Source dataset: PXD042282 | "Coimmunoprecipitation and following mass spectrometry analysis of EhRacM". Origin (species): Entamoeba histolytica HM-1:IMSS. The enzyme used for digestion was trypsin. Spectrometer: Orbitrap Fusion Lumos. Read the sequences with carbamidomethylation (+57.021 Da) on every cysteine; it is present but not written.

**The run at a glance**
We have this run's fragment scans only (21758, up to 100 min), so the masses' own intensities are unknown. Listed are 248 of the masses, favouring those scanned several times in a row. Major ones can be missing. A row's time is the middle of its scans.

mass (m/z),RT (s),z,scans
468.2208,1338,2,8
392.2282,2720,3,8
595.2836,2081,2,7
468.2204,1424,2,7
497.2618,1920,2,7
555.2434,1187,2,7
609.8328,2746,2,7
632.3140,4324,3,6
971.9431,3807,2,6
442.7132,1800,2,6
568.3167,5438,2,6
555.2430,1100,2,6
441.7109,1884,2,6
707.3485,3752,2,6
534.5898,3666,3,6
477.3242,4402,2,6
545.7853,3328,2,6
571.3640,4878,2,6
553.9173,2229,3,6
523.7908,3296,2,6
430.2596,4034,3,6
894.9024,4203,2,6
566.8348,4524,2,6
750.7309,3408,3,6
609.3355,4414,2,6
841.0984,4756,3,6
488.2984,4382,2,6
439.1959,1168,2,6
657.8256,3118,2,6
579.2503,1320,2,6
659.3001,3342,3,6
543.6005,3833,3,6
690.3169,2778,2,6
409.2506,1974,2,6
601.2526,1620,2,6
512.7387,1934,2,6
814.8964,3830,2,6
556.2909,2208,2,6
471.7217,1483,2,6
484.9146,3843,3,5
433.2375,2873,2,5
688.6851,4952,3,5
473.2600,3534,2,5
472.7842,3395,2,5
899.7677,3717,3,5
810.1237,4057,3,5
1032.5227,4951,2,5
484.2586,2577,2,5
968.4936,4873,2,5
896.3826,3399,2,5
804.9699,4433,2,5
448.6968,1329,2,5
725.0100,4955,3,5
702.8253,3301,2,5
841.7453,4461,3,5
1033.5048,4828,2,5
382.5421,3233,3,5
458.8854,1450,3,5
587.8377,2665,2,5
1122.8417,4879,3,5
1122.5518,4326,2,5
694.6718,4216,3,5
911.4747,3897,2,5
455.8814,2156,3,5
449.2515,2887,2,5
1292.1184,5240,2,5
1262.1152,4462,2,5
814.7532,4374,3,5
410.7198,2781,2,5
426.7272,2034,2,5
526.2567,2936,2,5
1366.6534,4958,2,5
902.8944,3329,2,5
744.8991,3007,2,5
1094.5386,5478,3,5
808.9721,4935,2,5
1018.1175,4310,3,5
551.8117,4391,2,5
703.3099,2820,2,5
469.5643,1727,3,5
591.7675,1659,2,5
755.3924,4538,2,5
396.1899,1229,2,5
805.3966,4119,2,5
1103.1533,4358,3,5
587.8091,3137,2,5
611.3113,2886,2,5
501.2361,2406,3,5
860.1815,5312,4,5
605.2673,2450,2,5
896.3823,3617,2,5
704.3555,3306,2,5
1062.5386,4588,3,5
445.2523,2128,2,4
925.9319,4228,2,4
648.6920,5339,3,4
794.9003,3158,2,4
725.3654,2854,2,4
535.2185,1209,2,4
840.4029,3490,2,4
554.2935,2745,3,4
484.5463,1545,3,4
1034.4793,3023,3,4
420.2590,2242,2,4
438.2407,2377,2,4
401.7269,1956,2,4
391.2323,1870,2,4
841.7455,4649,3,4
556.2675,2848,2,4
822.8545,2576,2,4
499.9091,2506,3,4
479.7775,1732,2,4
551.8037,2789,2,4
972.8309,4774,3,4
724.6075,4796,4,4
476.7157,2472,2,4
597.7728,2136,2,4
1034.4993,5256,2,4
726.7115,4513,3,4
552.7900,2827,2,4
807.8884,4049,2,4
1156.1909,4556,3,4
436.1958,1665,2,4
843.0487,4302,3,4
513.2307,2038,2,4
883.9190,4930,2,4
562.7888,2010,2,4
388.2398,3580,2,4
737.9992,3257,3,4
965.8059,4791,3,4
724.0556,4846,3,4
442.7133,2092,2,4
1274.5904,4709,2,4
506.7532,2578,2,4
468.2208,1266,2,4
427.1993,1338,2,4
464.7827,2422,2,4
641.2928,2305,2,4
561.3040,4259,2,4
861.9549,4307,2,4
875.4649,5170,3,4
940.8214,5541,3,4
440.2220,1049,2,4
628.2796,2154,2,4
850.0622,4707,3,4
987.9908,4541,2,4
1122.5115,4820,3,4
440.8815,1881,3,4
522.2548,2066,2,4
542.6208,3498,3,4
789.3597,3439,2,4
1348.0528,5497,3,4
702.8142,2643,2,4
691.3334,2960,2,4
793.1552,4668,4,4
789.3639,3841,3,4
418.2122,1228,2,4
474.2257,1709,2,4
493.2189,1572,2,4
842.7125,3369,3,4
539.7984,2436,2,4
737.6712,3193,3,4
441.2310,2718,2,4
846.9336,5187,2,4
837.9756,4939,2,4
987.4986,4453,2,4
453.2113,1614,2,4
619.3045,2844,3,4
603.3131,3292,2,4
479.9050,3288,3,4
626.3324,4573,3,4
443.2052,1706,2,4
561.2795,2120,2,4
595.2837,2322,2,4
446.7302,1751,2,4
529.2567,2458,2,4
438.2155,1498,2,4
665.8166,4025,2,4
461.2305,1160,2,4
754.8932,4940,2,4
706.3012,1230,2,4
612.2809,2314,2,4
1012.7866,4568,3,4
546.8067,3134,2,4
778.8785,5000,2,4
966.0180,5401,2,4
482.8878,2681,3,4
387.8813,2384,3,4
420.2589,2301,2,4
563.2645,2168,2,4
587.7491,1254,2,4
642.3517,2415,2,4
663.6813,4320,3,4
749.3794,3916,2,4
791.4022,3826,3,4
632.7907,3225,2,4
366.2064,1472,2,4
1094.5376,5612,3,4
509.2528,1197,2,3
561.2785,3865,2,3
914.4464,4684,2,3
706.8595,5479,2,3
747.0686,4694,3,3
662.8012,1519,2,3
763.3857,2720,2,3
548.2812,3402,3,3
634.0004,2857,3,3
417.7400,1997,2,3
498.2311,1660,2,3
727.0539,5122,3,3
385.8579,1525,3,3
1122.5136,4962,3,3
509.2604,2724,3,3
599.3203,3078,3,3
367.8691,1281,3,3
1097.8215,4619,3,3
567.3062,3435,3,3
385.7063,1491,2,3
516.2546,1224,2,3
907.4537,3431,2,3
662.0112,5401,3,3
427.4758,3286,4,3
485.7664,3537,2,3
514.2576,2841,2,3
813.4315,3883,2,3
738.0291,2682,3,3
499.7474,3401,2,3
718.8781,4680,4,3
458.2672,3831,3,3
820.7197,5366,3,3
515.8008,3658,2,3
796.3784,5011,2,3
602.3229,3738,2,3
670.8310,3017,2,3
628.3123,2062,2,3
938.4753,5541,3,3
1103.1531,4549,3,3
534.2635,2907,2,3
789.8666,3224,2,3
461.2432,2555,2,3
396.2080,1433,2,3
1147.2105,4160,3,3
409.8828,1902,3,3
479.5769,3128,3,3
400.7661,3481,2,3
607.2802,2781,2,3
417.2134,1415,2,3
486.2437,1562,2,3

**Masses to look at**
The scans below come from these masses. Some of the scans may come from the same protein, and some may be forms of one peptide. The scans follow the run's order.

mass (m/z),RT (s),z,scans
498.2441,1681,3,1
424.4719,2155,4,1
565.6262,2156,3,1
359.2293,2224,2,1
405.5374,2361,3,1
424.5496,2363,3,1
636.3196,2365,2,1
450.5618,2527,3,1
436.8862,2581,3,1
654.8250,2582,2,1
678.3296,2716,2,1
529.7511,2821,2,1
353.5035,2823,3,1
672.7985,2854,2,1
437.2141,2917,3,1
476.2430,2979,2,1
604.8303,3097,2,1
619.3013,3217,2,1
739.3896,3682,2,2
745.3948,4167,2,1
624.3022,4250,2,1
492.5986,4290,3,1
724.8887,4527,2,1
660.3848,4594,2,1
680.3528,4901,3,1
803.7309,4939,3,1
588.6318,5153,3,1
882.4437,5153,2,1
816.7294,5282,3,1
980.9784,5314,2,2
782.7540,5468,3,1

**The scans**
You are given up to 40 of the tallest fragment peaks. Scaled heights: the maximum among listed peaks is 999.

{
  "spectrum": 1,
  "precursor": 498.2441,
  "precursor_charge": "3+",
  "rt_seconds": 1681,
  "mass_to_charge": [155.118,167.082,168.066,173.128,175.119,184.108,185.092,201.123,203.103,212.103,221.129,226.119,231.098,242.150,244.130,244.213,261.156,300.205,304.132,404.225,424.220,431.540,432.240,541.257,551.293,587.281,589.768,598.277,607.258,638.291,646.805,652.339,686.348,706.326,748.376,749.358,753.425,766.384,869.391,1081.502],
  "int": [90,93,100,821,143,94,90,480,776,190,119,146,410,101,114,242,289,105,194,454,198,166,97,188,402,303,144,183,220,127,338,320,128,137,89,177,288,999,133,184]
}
Putative peptide: VTPNSGNHVYYNK
Confidence: 99%
Labelled peaks:
y2 +NK	261.156
y3 +Y	424.220
y4 +Y	587.281
y5 +V	686.348
y9	1081.502
y9^2+	541.257
y10^2+ +N	598.277
y11^2+ +P	646.805
y11^3+	431.540
b2 +VT	201.123
y2-NH3	244.130
y10-NH3^2+	589.768
y11-NH3^2+	638.291
a2	173.128
internal PNSGNH	607.258
Likely interfering peptide: TENTFGATR [z=2] - y1 175.119, b2 231.098, y4 404.225, y5 551.293, y6 652.339, y7 766.384

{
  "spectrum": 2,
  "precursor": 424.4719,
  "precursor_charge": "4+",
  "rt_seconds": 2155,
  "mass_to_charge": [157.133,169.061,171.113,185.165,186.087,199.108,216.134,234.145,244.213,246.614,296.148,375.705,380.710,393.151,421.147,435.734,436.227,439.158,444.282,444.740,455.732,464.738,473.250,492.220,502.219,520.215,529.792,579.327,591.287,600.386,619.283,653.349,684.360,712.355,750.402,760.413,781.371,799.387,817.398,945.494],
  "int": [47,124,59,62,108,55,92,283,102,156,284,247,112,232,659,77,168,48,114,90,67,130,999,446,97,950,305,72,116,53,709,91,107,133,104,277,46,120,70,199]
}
Putative peptide: EGDHVVIGQCRPLSK
Confidence: 99%
Labelled peaks:
y2 +SK	234.145
y4 +PL	444.282
y5 +R	600.386
y6 +C	760.413
y6^2+	380.710
y7^2+ +Q	444.740
y8 +G	945.494
y8^2+	473.250
y9^2+ +I	529.792
y10^2+ +V	579.327
b4	439.158
y2-H2O	216.134
y7-H2O^2+	435.734
y7-NH3^2+	436.227
y8-NH3^2+	464.738
b2-H2O	169.061
b4-H2O	421.147
b5-H2O	520.215
b6-H2O	619.283
internal IG	171.113
internal GQ	186.087
internal GQCR	502.219

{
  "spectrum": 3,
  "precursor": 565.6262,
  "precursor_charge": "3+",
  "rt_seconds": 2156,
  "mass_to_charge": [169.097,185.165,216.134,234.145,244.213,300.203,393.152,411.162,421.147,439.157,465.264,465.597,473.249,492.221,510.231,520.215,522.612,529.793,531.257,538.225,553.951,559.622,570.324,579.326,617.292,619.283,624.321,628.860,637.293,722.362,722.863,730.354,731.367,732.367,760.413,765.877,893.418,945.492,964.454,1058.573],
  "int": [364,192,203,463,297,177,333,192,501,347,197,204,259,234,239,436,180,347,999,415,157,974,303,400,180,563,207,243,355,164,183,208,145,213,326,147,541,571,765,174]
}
Same neutral mass as scan 2, in a different charge state and at about the same time. Recurring here: that scan's b4, y2, y6, y8, y8^2+, y9^2+ and y10^2+.
Putative peptide: EGDHVVIGQCRPLSK
Confidence: 90%
Labelled peaks:
y2 +SK	234.145
y6	760.413
y8 +GQ	945.492
y8^2+	473.249
y9 +I	1058.573
y9^2+	529.793
y10^2+ +V	579.326
y11^2+ +V	628.860
y12^3+ +H	465.264
y14^3+ +GD	522.612
b4	439.157
b5 +V	538.225
b6 +V	637.293
b13^2+	731.367
y2-H2O	216.134
y10-H2O^2+	570.324
b4-H2O	421.147
b5-H2O	520.215
b6-H2O	619.283
b7-H2O	732.367
b11-H2O^2+	617.292
b13-H2O^2+	722.362
b14-H2O^2+	765.877
a4	411.162
a5	510.231
precursor-H2O^3+	559.622
y12^3+ isotope	465.597
b13-H2O^2+ isotope	722.863

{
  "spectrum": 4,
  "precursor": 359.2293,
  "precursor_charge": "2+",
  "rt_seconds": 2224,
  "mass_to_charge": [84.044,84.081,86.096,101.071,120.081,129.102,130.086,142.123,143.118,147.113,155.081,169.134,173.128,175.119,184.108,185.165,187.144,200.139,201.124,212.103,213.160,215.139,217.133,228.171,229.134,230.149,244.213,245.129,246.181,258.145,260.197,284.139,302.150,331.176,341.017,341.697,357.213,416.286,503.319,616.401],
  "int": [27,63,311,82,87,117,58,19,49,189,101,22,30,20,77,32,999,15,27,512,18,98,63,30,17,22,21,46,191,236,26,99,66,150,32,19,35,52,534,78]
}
Putative peptide: TLSGIVK
Confidence: 99%
Labelled peaks:
y1 +K	147.113
y2 +V	246.181
y4 +GI	416.286
y5 +S	503.319
y6 +L	616.401
b2 +TL	215.139
y1-H2O	129.102
y1-NH3	130.086
y2-H2O	228.171
a2	187.144
internal LS-CO	173.128
internal IV-CO	185.165
internal LS	201.124
internal IV	213.160
internal LSG	258.145
internal SGIV	357.213
imm. K-NH3	84.081
imm. L/I	86.096

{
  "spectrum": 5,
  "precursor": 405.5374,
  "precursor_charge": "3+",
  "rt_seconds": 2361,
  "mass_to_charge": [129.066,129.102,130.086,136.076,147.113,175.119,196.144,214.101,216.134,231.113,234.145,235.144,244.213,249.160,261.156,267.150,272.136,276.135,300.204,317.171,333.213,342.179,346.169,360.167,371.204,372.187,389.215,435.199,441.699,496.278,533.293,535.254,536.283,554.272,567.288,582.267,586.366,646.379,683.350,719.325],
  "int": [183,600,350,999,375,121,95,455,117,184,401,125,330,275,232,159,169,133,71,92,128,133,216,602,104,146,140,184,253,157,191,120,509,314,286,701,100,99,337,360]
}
Putative peptide: RDYFHYVSK
Confidence: 99%
Labelled peaks:
y1 +K	147.113
y2 +S	234.145
y3 +V	333.213
y4 +Y	496.278
y5^2+ +H	317.171
b2 +RD	272.136
b3 +Y	435.199
b4 +F	582.267
b5 +H	719.325
b5^2+	360.167
b6^2+ +Y	441.699
y1-H2O	129.102
y1-NH3	130.086
y2-H2O	216.134
a4	554.272
imm. Y	136.076
Likely interfering peptide: GAFFQNK [z=2] - b2 129.066, y2 261.156, b3 276.135, y3 389.215, y4 536.283, y5 683.350

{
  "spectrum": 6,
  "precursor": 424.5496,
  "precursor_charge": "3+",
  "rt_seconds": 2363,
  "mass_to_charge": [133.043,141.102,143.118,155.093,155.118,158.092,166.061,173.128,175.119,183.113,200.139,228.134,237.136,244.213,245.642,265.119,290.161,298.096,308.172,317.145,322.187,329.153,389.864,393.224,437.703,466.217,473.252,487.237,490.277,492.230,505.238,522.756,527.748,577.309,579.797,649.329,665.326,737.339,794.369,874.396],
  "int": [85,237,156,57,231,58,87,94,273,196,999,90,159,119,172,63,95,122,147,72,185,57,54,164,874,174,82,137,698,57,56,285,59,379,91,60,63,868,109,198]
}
Putative peptide: NIAVHCSPAFR
Confidence: 99%
Labelled peaks:
y1 +R	175.119
y2 +F	322.187
y3 +A	393.224
y4 +P	490.277
y4^2+	245.642
y5 +S	577.309
y6 +C	737.339
y7 +H	874.396
y7^2+	437.703
y8^2+ +V	487.237
y9^2+ +A	522.756
b2 +NI	228.134
y1-NH3	158.092
y4-NH3	473.252
a2	200.139
internal VH	237.136
internal HC	298.096
internal AVH	308.172
imm. C(cam)	133.043

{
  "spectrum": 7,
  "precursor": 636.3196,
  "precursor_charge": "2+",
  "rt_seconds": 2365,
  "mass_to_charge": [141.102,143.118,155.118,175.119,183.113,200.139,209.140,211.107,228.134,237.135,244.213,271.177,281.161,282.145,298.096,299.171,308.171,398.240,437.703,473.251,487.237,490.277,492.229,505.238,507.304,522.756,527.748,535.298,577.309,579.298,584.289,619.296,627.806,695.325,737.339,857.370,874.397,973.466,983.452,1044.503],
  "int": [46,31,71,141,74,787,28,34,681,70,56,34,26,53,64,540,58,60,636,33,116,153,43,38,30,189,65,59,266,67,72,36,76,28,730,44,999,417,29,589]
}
Same neutral mass as scan 6, in a different charge state and at about the same time. Shared peaks include that scan's y1, y4, y5, y6, y7, y7^2+, y8^2+ and y9^2+.
Putative peptide: NIAVHCSPAFR
Confidence: 99%
Labelled peaks:
y1 +R	175.119
y4 +PAF	490.277
y5 +S	577.309
y6 +C	737.339
y7 +H	874.397
y7^2+	437.703
y8 +V	973.466
y8^2+	487.237
y9 +A	1044.503
y9^2+	522.756
y10^2+ +I	579.298
b2 +NI	228.134
b3 +A	299.171
b4 +V	398.240
b5 +H	535.298
b6 +C	695.325
y4-NH3	473.251
y7-NH3	857.370
b2-NH3	211.107
b3-H2O	281.161
b3-NH3	282.145
a2	200.139
a3	271.177
a5	507.304
precursor-NH3^2+	627.806
internal VH-CO	209.140
internal VH	237.135
internal HC	298.096
internal AVH	308.171

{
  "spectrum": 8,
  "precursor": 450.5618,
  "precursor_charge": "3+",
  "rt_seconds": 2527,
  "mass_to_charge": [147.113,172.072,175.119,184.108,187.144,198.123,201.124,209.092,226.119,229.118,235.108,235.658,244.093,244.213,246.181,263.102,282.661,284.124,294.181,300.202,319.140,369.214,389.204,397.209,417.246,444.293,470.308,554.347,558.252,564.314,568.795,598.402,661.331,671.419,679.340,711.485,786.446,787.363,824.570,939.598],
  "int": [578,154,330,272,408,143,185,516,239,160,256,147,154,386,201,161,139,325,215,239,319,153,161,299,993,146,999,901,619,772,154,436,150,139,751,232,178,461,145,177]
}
Putative peptide: NEKGEIDFGNVK
Confidence: 99%
Labelled peaks:
y1 +K	147.113
y2 +V	246.181
y4 +GN	417.246
y5 +F	564.314
y5^2+	282.661
y6 +D	679.340
b2 +NE	244.093
b5 +KGE	558.252
y6-H2O	661.331
internal FGN	319.140
Likely interfering peptide: NKPADLIKPVVR [z=3] - y1 175.119, y4 470.308, y5 598.402, y6 711.485, y7 824.570, y8 939.598

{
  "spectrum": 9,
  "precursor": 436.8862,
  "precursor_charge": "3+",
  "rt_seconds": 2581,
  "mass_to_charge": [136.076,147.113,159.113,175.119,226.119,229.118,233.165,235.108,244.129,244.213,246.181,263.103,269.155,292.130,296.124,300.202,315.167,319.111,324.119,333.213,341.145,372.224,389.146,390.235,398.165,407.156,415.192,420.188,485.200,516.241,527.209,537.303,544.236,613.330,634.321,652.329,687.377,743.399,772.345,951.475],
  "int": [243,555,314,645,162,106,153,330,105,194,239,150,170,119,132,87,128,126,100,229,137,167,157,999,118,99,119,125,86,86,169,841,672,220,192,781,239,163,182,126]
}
Putative peptide: NDKGEIDFGSVK
Confidence: 99%
Labelled peaks:
y1 +K	147.113
y2 +V	246.181
y3 +S	333.213
y4 +G	390.235
y5 +F	537.303
y5^2+	269.155
y6 +D	652.329
y9 +GEI	951.475
b4	415.192
b5 +E	544.236
b7 +ID	772.345
y4-H2O	372.224
y6-H2O	634.321
b3-NH3	341.145
b4-NH3	398.165
b5-NH3	527.209
a5	516.241
internal ID	229.118
internal DF-CO	235.108
internal DK	244.129
internal DF	263.103
internal FGS	292.130
internal KGE	315.167
internal DFGS	407.156

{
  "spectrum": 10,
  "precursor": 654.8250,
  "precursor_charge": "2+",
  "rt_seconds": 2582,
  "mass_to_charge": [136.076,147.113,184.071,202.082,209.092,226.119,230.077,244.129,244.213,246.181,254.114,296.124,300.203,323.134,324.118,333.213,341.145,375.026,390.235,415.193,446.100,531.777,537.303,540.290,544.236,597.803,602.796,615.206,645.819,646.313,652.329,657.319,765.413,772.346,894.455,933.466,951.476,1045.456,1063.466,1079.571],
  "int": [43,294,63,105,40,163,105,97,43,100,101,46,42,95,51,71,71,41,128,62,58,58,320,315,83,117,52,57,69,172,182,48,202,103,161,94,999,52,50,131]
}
Same neutral mass as scan 9, in a different charge state and at about the same time. The peaks in common include that scan's b7, y1, y2, y3, y4, y5, y6 and y9.
Putative peptide: NDKGEIDFGSVK
Confidence: 99%
Labelled peaks:
y1 +K	147.113
y2 +V	246.181
y3 +S	333.213
y4 +G	390.235
y5 +F	537.303
y6 +D	652.329
y7 +I	765.413
y8 +E	894.455
y9 +G	951.476
y10 +K	1079.571
y10^2+	540.290
y11^2+ +D	597.803
b2 +ND	230.077
b4 +KG	415.193
b5 +E	544.236
b6 +I	657.319
b7 +D	772.346
b10 +FGS	1063.466
y9-H2O	933.466
y10-NH3^2+	531.777
b3-NH3	341.145
b10-H2O	1045.456
a2	202.082
precursor-H2O^2+	645.819
precursor-NH3^2+	646.313
internal DK	244.129

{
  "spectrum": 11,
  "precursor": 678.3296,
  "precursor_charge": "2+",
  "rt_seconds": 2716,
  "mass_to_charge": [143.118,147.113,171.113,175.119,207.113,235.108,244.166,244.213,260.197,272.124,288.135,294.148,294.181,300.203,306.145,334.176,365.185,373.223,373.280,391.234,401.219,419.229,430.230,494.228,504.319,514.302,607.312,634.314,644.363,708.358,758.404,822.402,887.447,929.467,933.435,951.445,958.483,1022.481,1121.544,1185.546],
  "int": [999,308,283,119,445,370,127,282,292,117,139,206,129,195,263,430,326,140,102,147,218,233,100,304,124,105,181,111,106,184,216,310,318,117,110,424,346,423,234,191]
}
Putative peptide: GIYAENTLEAM[Oxidation]K
Confidence: 99%
Labelled peaks:
y1 +K	147.113
y2 +M[Oxidation]	294.148
y3 +A	365.185
y4 +E	494.228
y5 +L	607.312
y6 +T	708.358
y7 +N	822.402
y8 +E	951.445
y9 +A	1022.481
y10 +Y	1185.546
b2 +GI	171.113
b3 +Y	334.176
y4-CH4SO	430.230
y6-CH4SO	644.363
y7-CH4SO	758.404
y8-CH4SO	887.447
y8-H2O	933.435
y9-CH4SO	958.483
y10-CH4SO	1121.544
a2	143.118
internal YA-CO	207.113
internal YA	235.108

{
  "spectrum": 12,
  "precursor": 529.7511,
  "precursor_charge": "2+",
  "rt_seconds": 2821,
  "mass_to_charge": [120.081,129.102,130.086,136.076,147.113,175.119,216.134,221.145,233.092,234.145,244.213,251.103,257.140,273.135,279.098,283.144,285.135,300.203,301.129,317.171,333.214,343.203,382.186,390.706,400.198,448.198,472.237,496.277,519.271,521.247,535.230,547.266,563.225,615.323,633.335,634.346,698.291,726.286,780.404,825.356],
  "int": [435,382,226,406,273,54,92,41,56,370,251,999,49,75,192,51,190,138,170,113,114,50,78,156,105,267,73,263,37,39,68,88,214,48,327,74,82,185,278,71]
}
Against scan 5, the neutral mass is about 156.10 Da lighter. The peaks in common include scan 5's y1, y2, y3, y4 and y5^2+. Moved by the same mass: scan 5's b3 to 279.098 (b2 here), b5 to 563.225 (b4 here).
Putative peptide: DYFHYVSK
Confidence: 99%
Labelled peaks:
y1 +K	147.113
y2 +S	234.145
y3 +V	333.214
y4 +Y	496.277
y5 +H	633.335
y5^2+	317.171
y6 +F	780.404
y6^2+	390.706
y7^2+ +Y	472.237
b2 +DY	279.098
b4 +FH	563.225
b5 +Y	726.286
b6 +V	825.356
y1-H2O	129.102
y1-NH3	130.086
y2-H2O	216.134
y5-H2O	615.323
a2	251.103
a4	535.230
a5	698.291
internal FH-CO	257.140
internal HY-CO	273.135
internal FH	285.135
internal HY	301.129
internal HYV	400.198
internal YFH	448.198
internal FHYV	547.266
imm. F	120.081
imm. Y	136.076

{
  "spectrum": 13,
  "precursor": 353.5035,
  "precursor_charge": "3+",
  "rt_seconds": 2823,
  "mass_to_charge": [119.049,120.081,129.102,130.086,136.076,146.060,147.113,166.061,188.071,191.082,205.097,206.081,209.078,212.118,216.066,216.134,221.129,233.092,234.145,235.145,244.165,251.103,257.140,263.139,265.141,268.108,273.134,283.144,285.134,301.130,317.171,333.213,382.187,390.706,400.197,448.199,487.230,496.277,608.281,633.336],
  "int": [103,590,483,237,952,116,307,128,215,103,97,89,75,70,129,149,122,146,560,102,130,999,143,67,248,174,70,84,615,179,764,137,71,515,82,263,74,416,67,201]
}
The same neutral mass as scan 12, in a different charge state and at about the same time. The peaks in common include that scan's y1, y2, y3, y4, y5, y5^2+ and y6^2+.
Putative peptide: DYFHYVSK
Confidence: 99%
Labelled peaks:
y1 +K	147.113
y2 +S	234.145
y3 +V	333.213
y4 +Y	496.277
y5 +H	633.336
y5^2+	317.171
y6^2+ +F	390.706
y1-H2O	129.102
y1-NH3	130.086
y2-H2O	216.134
a2	251.103
internal YV-CO	235.145
internal FH-CO	257.140
internal YV	263.139
internal HY-CO	273.134
internal FH	285.134
internal HY	301.130
internal HYV	400.197
internal YFH	448.199
internal HYVS	487.230
imm. F	120.081
imm. Y	136.076

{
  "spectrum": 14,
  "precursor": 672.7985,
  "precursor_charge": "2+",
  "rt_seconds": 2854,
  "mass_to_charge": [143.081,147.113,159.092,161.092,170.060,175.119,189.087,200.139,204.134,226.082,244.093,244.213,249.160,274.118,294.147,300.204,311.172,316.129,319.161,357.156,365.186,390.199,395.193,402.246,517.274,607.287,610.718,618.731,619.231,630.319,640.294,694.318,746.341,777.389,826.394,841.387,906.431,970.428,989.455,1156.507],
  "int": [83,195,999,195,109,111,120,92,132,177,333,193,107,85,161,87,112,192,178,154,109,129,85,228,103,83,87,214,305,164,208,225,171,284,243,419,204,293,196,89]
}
Putative peptide: TSWEFSNQAM[Oxidation]K
Confidence: 99%
Labelled peaks:
y1 +K	147.113
y2 +M[Oxidation]	294.147
y3 +A	365.186
y5 +NQ	607.287
y6 +S	694.318
y7 +F	841.387
y8 +E	970.428
y9 +W	1156.507
b2 +TS	189.087
y6-CH4SO	630.319
y7-CH4SO	777.389
y8-CH4SO	906.431
b3-H2O	357.156
a2	161.092
imm. W	159.092

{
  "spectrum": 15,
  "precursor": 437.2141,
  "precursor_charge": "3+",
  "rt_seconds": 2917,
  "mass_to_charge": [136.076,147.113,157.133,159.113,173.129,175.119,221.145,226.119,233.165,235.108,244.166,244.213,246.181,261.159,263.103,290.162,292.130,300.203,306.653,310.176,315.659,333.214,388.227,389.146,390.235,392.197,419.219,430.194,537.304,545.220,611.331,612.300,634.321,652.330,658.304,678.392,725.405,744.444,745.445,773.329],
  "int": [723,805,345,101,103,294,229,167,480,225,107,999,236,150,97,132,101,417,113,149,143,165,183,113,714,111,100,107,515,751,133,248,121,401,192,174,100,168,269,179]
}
Against scan 9, the neutral mass is about 0.98 Da heavier. Shared peaks include scan 9's y1, y2, y3, y4, y5 and y6. Moved by the same mass: scan 9's b5 to 545.220, b7 to 773.329.
Putative peptide: N[Deamidated]DKGEIDFGSVK
Confidence: 95%
Labelled peaks:
y1 +K	147.113
y2 +V	246.181
y3 +S	333.214
y4 +G	390.235
y5 +F	537.304
y6 +D	652.330
b5	545.220
b6 +I	658.304
b7 +D	773.329
y6-H2O	634.321
internal FGS	292.130
internal DKGE	430.194

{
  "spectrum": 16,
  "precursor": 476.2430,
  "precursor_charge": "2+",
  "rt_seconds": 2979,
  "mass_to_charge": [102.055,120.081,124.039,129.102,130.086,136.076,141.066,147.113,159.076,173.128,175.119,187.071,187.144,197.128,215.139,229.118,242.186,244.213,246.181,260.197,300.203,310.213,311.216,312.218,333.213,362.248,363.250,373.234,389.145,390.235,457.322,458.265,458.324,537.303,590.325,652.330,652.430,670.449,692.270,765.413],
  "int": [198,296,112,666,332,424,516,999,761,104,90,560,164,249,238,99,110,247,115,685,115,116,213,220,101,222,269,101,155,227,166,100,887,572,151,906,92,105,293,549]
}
Compared with scan 10, this peptide measures about 357.16 Da lighter. The peaks in common include scan 10's y1, y2, y3, y4, y5, y6 and y7. Moved by the same mass: that scan's b5 to 187.071 (b2 here).
Putative peptide: GEIDFGSVK
Confidence: 99%
Labelled peaks:
y1 +K	147.113
y2 +V	246.181
y3 +S	333.213
y4 +G	390.235
y5 +F	537.303
y6 +D	652.330
y7 +I	765.413
b2 +GE	187.071
y1-H2O	129.102
y1-NH3	130.086
a2	159.076
internal ID	229.118
imm. E	102.055
imm. F	120.081

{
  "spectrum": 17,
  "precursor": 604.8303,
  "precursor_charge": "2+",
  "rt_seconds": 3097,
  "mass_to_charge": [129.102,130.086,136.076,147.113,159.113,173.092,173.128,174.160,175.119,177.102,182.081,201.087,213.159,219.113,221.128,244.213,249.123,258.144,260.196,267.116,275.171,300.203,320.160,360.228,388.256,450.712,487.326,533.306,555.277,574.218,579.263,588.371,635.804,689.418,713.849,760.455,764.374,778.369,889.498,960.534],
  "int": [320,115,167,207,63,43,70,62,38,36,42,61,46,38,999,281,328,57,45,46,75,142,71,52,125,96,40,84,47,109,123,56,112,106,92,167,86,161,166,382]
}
Putative peptide: TFAEATTVLQK
Confidence: 99%
Labelled peaks:
y1 +K	147.113
y2 +Q	275.171
y3 +L	388.256
y4 +V	487.326
y5 +T	588.371
y6 +T	689.418
y7 +A	760.455
y8 +E	889.498
y9 +A	960.534
b2 +TF	249.123
b3 +A	320.160
y1-H2O	129.102
y1-NH3	130.086
y2-NH3	258.144
a2	221.128
internal AT	173.092
internal AE	201.087
internal VL	213.159
internal FA	219.113

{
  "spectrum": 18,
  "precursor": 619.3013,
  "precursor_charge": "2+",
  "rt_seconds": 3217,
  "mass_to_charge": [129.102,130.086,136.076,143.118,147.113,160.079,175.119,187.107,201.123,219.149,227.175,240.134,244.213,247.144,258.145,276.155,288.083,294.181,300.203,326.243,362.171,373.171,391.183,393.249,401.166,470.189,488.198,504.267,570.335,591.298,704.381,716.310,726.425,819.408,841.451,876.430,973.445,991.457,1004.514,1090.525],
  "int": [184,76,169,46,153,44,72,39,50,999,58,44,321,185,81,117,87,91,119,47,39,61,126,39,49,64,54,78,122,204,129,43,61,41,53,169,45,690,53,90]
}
Putative peptide: FVDGDISLDEK
Confidence: 99%
Labelled peaks:
y1 +K	147.113
y2 +E	276.155
y3 +D	391.183
y4 +L	504.267
y5 +S	591.298
y6 +I	704.381
y7 +D	819.408
y8 +G	876.430
y9 +D	991.457
y10 +V	1090.525
b2 +FV	247.144
b3 +D	362.171
y1-H2O	129.102
y1-NH3	130.086
y2-H2O	258.145
y3-H2O	373.171
y9-H2O	973.445
a2	219.149
internal IS	201.123
internal DGD	288.083
internal DGDI	401.166

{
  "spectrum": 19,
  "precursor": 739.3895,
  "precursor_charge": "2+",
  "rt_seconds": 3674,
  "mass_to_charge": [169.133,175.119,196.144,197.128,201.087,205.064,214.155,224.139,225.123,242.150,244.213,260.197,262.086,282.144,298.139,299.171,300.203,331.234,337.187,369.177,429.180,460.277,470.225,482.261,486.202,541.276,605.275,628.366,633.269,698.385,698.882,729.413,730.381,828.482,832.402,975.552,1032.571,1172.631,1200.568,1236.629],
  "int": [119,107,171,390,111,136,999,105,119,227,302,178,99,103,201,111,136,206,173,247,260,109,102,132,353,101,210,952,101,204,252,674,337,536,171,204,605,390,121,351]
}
Putative peptide: QIGM[Oxidation]GFVTPAEAIK
Confidence: 99%
Labelled peaks:
y2 +IK	260.197
y3 +A	331.234
y4 +E	460.277
y6 +PA	628.366
y7 +T	729.413
y8 +V	828.482
y9 +F	975.552
y10 +G	1032.571
y12 +GM[Oxidation]	1236.629
b2 +QI	242.150
b3 +G	299.171
y12-CH4SO	1172.631
b2-H2O	224.139
b2-NH3	225.123
b3-NH3	282.144
b4-NH3	429.180
b5-NH3	486.202
b6-NH3	633.269
b8-H2O	832.402
b12-H2O	1200.568
a2	214.155
precursor-H2O^2+	730.381
internal AE	201.087
internal GM[Oxidation]	205.064
internal GM[Oxidation]G	262.086
internal PAE	298.139
internal PAEA	369.177
internal PAEAI	482.261

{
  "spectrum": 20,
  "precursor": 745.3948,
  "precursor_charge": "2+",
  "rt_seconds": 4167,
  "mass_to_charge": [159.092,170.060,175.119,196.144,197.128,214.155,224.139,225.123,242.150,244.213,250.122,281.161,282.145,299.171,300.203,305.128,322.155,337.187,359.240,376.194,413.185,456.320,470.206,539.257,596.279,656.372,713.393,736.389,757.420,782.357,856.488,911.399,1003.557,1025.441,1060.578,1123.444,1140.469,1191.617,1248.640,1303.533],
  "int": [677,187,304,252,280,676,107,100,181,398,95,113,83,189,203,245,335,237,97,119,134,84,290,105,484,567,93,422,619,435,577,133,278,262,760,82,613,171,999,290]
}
Putative peptide: QIGMGFVTPAEAIR
Confidence: 99%
Labelled peaks:
y1 +R	175.119
y3 +AI	359.240
y6 +PAE	656.372
y7 +T	757.420
y8 +V	856.488
y9 +F	1003.557
y10 +G	1060.578
y11 +M	1191.617
y12 +G	1248.640
b2 +QI	242.150
b3 +G	299.171
b2-H2O	224.139
b2-NH3	225.123
b3-H2O	281.161
b3-NH3	282.145
b4-NH3	413.185
b5-NH3	470.206
a2	214.155
precursor-H2O^2+	736.389

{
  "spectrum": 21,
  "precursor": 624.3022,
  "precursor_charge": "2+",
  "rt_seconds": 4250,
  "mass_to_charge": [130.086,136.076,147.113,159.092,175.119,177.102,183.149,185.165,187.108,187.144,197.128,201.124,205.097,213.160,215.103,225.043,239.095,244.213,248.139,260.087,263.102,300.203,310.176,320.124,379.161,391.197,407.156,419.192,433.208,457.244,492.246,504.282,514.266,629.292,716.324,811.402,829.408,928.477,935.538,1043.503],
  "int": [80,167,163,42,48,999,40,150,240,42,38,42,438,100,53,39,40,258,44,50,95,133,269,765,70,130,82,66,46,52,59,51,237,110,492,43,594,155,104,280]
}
Putative peptide: GFDVLSDGFYK
Confidence: 99%
Labelled peaks:
y1 +K	147.113
y2 +Y	310.176
y3 +F	457.244
y4 +G	514.266
y5 +D	629.292
y6 +S	716.324
y7 +L	829.408
y8 +V	928.477
y9 +D	1043.503
b2 +GF	205.097
b3 +D	320.124
b4 +V	419.192
y1-NH3	130.086
y7-H2O	811.402
a2	177.102
a4	391.197
internal VL-CO	185.165
internal DV-CO	187.108
internal LS	201.124
internal VL	213.160
internal DV	215.103
internal SDG	260.087
internal FD	263.102
internal SDGF	407.156
imm. Y	136.076

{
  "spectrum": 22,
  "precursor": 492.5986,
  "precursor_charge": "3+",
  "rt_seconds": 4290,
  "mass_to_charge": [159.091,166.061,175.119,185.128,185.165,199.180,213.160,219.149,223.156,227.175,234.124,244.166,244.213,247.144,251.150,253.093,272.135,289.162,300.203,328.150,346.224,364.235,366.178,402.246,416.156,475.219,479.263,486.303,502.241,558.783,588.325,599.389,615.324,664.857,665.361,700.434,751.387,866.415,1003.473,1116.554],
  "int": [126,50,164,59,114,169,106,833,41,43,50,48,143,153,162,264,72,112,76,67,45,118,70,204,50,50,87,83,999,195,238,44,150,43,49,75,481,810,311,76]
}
Putative peptide: FVLLHDYWLNR
Confidence: 99%
Labelled peaks:
y1 +R	175.119
y2 +N	289.162
y3 +L	402.246
y4 +W	588.325
y5 +Y	751.387
y6 +D	866.415
y7 +H	1003.473
y7^2+	502.241
y8 +L	1116.554
y8^2+	558.783
y9^2+ +L	615.324
y10^2+ +V	664.857
b2 +FV	247.144
y2-NH3	272.135
a2	219.149
internal VL-CO	185.165
internal LL-CO	199.180
internal VL	213.160
internal LH-CO	223.156
internal LL	227.175
internal LH	251.150
internal HD	253.093
internal LLH	364.235
internal LHD	366.178
internal HDY	416.156
internal LLHD	479.263
imm. W	159.091
y10^2+ isotope	665.361

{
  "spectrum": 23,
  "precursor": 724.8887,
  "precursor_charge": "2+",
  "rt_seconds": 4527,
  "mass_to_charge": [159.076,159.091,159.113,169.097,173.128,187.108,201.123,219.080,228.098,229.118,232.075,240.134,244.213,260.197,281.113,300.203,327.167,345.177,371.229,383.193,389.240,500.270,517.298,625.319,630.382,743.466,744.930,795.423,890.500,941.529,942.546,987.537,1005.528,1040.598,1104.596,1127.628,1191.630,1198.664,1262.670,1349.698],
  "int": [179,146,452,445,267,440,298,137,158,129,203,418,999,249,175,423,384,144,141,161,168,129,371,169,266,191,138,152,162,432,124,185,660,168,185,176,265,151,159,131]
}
Putative peptide: VSASVDM[Oxidation]LIQELK
Confidence: 99%
Labelled peaks:
y2 +LK	260.197
y3 +E	389.240
y4 +Q	517.298
y5 +I	630.382
y6 +L	743.466
y7 +M[Oxidation]	890.500
y8 +D	1005.528
y9 +V	1104.596
y10 +S	1191.630
y11 +A	1262.670
y12 +S	1349.698
b2 +VS	187.108
b4 +AS	345.177
y3-H2O	371.229
y4-NH3	500.270
y8-CH4SO	941.529
y9-CH4SO	1040.598
y10-CH4SO	1127.628
y11-CH4SO	1198.664
b2-H2O	169.097
b3-H2O	240.134
b4-H2O	327.167
a2	159.113
internal SA	159.076

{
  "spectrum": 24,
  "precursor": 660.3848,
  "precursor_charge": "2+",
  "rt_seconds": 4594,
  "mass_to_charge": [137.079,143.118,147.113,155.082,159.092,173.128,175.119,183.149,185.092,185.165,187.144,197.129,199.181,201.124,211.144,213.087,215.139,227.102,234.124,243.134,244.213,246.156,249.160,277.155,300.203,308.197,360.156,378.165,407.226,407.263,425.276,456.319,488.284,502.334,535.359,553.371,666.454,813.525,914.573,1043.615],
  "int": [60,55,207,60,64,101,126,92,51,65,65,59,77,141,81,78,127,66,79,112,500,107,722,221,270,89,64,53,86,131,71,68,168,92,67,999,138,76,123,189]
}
Putative peptide: YIETFIPPLVK
Confidence: 99%
Labelled peaks:
y1 +K	147.113
y4 +PLV	456.319
y5 +P	553.371
y6 +I	666.454
y7 +F	813.525
y7^2+	407.263
y8 +T	914.573
y9 +E	1043.615
b2 +YI	277.155
a2	249.160
internal IP-CO	183.149
internal IP	211.144
internal IE-CO	215.139
internal IE	243.134
internal IPP	308.197
internal ETF-H2O	360.156
internal ETF	378.165

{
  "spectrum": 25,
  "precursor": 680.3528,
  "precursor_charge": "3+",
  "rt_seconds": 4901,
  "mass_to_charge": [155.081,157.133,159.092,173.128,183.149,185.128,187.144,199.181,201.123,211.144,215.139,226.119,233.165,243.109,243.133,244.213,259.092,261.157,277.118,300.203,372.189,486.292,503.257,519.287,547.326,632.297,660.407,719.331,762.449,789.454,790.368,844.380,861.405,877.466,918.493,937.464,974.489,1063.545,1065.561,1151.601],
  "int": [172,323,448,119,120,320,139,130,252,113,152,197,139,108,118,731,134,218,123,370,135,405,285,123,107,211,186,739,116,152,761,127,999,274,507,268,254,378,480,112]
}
Putative peptide: FKGTLLEEFLAASENQNK
Confidence: 99%
Labelled peaks:
y2 +NK	261.157
y4 +NQ	503.257
y5 +E	632.297
y6 +S	719.331
y7 +A	790.368
y8 +A	861.405
y9 +L	974.489
b5	547.326
b6 +L	660.407
b7 +E	789.454
b8 +E	918.493
b9 +F	1065.561
y3-NH3	372.189
y8-NH3	844.380
internal LA-CO	157.133
internal LA	185.128
internal TL-CO	187.144
internal TL	215.139
internal NQ	243.109
internal LE	243.133
internal EE	259.092
internal EF	277.118

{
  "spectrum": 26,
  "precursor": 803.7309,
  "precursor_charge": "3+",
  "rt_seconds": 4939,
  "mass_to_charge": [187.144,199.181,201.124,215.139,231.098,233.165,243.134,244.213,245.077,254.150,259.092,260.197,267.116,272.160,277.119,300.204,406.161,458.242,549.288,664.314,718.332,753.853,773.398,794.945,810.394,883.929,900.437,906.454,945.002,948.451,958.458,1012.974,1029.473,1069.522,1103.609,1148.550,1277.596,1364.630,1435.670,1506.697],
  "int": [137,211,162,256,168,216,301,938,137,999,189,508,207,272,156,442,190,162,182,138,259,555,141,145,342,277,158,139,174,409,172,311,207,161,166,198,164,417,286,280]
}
Putative peptide: GTLLEEFLAASENQNKDSSDLK
Confidence: 99%
Labelled peaks:
y2 +LK	260.197
y5 +SSD	549.288
y6 +D	664.314
y8 +NK	906.454
y10 +NQ	1148.550
y11 +E	1277.596
y12 +S	1364.630
y13 +A	1435.670
y13^2+	718.332
y14 +A	1506.697
y14^2+	753.853
y15^2+ +L	810.394
y16^2+ +F	883.929
y17^2+ +E	948.451
y18^2+ +E	1012.974
y19^2+ +L	1069.522
b3 +GTL	272.160
b3-H2O	254.150
internal TL-CO	187.144
internal TL	215.139
internal EE-CO	231.098
internal LE	243.134
internal EE	259.092
internal EF	277.119
internal EEF	406.161

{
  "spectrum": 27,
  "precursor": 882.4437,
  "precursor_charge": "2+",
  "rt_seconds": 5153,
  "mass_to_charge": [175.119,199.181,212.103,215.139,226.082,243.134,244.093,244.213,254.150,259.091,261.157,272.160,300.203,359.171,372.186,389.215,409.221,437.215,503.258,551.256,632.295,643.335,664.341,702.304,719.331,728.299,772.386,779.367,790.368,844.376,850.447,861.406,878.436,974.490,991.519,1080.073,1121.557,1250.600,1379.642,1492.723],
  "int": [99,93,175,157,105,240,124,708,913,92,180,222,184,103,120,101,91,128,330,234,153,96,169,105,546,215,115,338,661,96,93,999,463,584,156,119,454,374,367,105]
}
Compared with scan 25, this peptide measures about 275.16 Da lighter. Recurring here: scan 25's y2, y4, y5, y6, y7, y8 and y9. Shifted by that mass: that scan's b5 to 272.160 (b3 here), b8 to 643.335 (b6 here).
Putative peptide: GTLLEEFLAASENQNK
Confidence: 99%
Labelled peaks:
y2 +NK	261.157
y3 +Q	389.215
y4 +N	503.258
y5 +E	632.295
y6 +S	719.331
y7 +A	790.368
y8 +A	861.406
y9 +L	974.490
y10 +F	1121.557
y11 +E	1250.600
y12 +E	1379.642
y13 +L	1492.723
b3 +GTL	272.160
b6 +LEE	643.335
y3-NH3	372.186
y6-NH3	702.304
y8-NH3	844.376
b3-H2O	254.150
b7-H2O	772.386
internal TL	215.139
internal EN-H2O	226.082
internal LE	243.134
internal EN	244.093
internal EE	259.091

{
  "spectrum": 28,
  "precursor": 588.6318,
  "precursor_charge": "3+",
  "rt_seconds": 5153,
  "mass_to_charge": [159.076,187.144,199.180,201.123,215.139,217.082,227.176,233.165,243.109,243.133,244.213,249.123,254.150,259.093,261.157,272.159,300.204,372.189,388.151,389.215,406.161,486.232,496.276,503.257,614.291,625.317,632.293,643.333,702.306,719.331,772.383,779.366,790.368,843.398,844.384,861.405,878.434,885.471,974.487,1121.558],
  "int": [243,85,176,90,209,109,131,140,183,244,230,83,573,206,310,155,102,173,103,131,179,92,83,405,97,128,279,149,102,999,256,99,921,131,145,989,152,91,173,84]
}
Same neutral mass as scan 27, in a different charge state and at about the same time. Shared peaks include that scan's y3, y4, y5, y6, y7, y8, y9 and y10.
Putative peptide: GTLLEEFLAASENQNK
Confidence: 99%
Labelled peaks:
y2 +NK	261.157
y3 +Q	389.215
y4 +N	503.257
y5 +E	632.293
y6 +S	719.331
y7 +A	790.368
y8 +A	861.405
y9 +L	974.487
y10 +F	1121.558
b2 +GT	159.076
b3 +L	272.159
b6 +LEE	643.333
y3-NH3	372.189
y4-NH3	486.232
y5-H2O	614.291
y6-NH3	702.306
y8-H2O	843.398
y8-NH3	844.384
b3-H2O	254.150
b5-H2O	496.276
b6-H2O	625.317
b7-H2O	772.383
b8-H2O	885.471
internal TL-CO	187.144
internal LL-CO	199.180
internal TL	215.139
internal SE	217.082
internal LL	227.176
internal NQ	243.109
internal LE	243.133
internal EE	259.093
internal EEF-H2O	388.151
internal EEF	406.161

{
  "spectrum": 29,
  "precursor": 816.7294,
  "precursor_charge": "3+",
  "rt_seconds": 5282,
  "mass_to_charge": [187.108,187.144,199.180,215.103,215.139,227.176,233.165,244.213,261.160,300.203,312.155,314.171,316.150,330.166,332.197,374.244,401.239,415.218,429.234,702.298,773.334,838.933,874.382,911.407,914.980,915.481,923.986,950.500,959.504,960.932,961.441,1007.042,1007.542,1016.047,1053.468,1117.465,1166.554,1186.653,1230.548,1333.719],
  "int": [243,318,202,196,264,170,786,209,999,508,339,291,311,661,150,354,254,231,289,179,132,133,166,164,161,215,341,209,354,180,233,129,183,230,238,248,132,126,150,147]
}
Putative peptide: ITDVVVDLTDFLNETAHENM[Oxidation]R
Confidence: 99%
Labelled peaks:
y5	702.298
y6 +A	773.334
y7 +T	874.382
y9 +NE	1117.465
y10 +L	1230.548
y15^2+	911.407
y16^2+ +V	960.932
b2 +IT	215.139
b3 +D	330.166
b4 +V	429.234
y9-CH4SO	1053.468
y10-CH4SO	1166.554
b3-H2O	312.155
a2	187.144
a4	401.239
internal DVV	314.171
internal TDV	316.150
internal TDVV	415.218
y16^2+ isotope	961.441

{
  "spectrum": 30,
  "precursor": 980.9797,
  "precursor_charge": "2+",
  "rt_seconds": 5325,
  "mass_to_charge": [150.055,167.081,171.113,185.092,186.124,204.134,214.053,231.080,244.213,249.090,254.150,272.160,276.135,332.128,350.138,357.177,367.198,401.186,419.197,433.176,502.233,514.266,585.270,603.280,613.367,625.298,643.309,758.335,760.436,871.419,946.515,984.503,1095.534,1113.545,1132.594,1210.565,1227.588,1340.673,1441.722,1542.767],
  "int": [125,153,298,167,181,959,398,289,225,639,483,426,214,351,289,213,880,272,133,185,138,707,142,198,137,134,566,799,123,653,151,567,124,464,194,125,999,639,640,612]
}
Putative peptide: GITM[Oxidation]TTLNELLDEFYGK
Confidence: 99%
Labelled peaks:
y2 +GK	204.134
y3 +Y	367.198
y4 +F	514.266
y5 +E	643.309
y6 +D	758.335
y7 +L	871.419
y8 +L	984.503
y9 +E	1113.545
y10 +N	1227.588
y11 +L	1340.673
y12 +T	1441.722
y13 +T	1542.767
b2 +GI	171.113
b3 +T	272.160
b4 +M[Oxidation]	419.197
y2-H2O	186.124
y5-H2O	625.298
y9-H2O	1095.534
y10-NH3	1210.565
b3-H2O	254.150
b4-H2O	401.186
b5-H2O	502.233
b6-H2O	603.280
internal TM[Oxidation]-H2O	231.080
internal TM[Oxidation]	249.090
internal TM[Oxidation]T-H2O	332.128
internal TM[Oxidation]T	350.138
internal LNE	357.177

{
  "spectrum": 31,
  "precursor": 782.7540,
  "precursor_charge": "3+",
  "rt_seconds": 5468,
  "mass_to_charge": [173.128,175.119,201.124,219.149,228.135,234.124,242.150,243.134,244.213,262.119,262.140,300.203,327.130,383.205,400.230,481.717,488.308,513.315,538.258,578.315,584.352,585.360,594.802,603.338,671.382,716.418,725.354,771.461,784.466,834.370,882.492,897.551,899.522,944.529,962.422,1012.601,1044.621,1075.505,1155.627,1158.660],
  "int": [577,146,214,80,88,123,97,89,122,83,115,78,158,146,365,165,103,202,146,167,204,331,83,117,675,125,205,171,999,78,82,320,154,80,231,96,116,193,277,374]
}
Putative peptide: IEQM[Oxidation]TSQQLINFIISALPQR
Confidence: 99%
Labelled peaks:
y1 +R	175.119
y3 +PQ	400.230
y4 +L	513.315
y5 +A	584.352
y6 +S	671.382
y7 +I	784.466
y8 +I	897.551
y9 +F	1044.621
y10 +N	1158.660
b2 +IE	243.134
b7	834.370
b8 +Q	962.422
b9 +L	1075.505
y3-NH3	383.205
internal IS-CO	173.128
internal IS	201.124
internal IN	228.135
internal NF-CO	234.124
internal QL	242.150
internal NF	262.119

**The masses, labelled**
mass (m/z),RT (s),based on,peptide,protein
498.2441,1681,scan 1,VTPNSGNHVYYNK,SPRY domain-containing protein (C4M334)
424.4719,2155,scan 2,EGDHVVIGQCRPLSK,"40S ribosomal protein S11, putative (C4LW92)"
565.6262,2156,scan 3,EGDHVVIGQCRPLSK,"40S ribosomal protein S11, putative (C4LW92)"
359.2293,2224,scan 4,TLSGIVK,"40S ribosomal protein S11, putative (C4LW92)"
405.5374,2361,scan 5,RDYFHYVSK,"40S ribosomal protein S11, putative (C4LW92)"
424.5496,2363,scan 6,NIAVHCSPAFR,"40S ribosomal protein S11, putative (C4LW92)"
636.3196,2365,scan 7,NIAVHCSPAFR,"40S ribosomal protein S11, putative (C4LW92)"
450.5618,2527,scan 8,NEKGEIDFGNVK,"a variant or close relative of 40S ribosomal protein S11, putative (C4LW92)"
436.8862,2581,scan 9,NDKGEIDFGSVK,"40S ribosomal protein S11, putative (C4LW92)"
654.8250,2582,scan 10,NDKGEIDFGSVK,"40S ribosomal protein S11, putative (C4LW92)"
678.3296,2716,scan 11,GIYAENTLEAM[Oxidation]K,"Glycerophosphoryl diester phosphodiesterase, putative (C4LU25)"
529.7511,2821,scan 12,DYFHYVSK,"40S ribosomal protein S11, putative (C4LW92)"
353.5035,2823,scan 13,DYFHYVSK,"40S ribosomal protein S11, putative (C4LW92)"
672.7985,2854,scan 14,TSWEFSNQAM[Oxidation]K,"Glycerophosphoryl diester phosphodiesterase, putative (C4LU25)"
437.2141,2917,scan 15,N[Deamidated]DKGEIDFGSVK,"40S ribosomal protein S11, putative (C4LW92)"
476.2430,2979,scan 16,GEIDFGSVK,"40S ribosomal protein S11, putative (C4LW92)"
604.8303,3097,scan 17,TFAEATTVLQK,SPRY domain-containing protein (C4M334)
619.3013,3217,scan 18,FVDGDISLDEK,SPRY domain-containing protein (C4M334)
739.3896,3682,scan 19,QIGM[Oxidation]GFVTPAEAIK,"a variant or close relative of 40S ribosomal protein S11, putative (C4LW92)"
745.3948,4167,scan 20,QIGMGFVTPAEAIR,"40S ribosomal protein S11, putative (C4LW92)"
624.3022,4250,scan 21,GFDVLSDGFYK,"Glycerophosphoryl diester phosphodiesterase, putative (C4LU25)"
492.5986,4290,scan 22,FVLLHDYWLNR,"Glycerophosphoryl diester phosphodiesterase, putative (C4LU25)"
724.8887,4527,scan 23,VSASVDM[Oxidation]LIQELK,"Glycerophosphoryl diester phosphodiesterase, putative (C4LU25)"
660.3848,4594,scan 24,YIETFIPPLVK,"Nuclear transport receptor, putative (C4LY94)"
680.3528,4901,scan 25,FKGTLLEEFLAASENQNK,SPRY domain-containing protein (C4M334)
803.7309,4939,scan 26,GTLLEEFLAASENQNKDSSDLK,SPRY domain-containing protein (C4M334)
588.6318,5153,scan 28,GTLLEEFLAASENQNK,SPRY domain-containing protein (C4M334)
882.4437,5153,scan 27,GTLLEEFLAASENQNK,SPRY domain-containing protein (C4M334)
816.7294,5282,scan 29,ITDVVVDLTDFLNETAHENM[Oxidation]R,"Nuclear transport receptor, putative (C4LY94)"
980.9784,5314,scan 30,GITM[Oxidation]TTLNELLDEFYGK,"Glycerophosphoryl diester phosphodiesterase, putative (C4LU25)"
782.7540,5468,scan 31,IEQM[Oxidation]TSQQLINFIISALPQR,SPRY domain-containing protein (C4M334)

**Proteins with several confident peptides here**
- Scans 1, 17, 18, 25, 26, 27, 28 and 31: 7 peptides of SPRY domain-containing protein (EHI_025470, C4M334). These scans cover residues 157-167, 174-197, 308-318, 327-346 and 438-450 of its 512 residues.
- Scans 2, 3, 4, 5, 6, 7, 8, 9, 10, 12, 13, 15, 16, 19 and 20: 10 peptides of 40S ribosomal protein S11, putative (EHI_155410, C4LW92) or of its close relatives.
- Scans 11, 14, 21, 22, 23 and 30: 6 peptides of Glycerophosphoryl diester phosphodiesterase, putative (EHI_068320, C4LU25). These scans cover residues 55-66, 89-99, 137-153, 165-177, 251-261 and 331-341 of its 396 residues.
- Scans 24 and 29: 2 peptides of Nuclear transport receptor, putative (EHI_166900, C4LY94). These scans cover residues 337-357 and 587-597 of its 911 residues.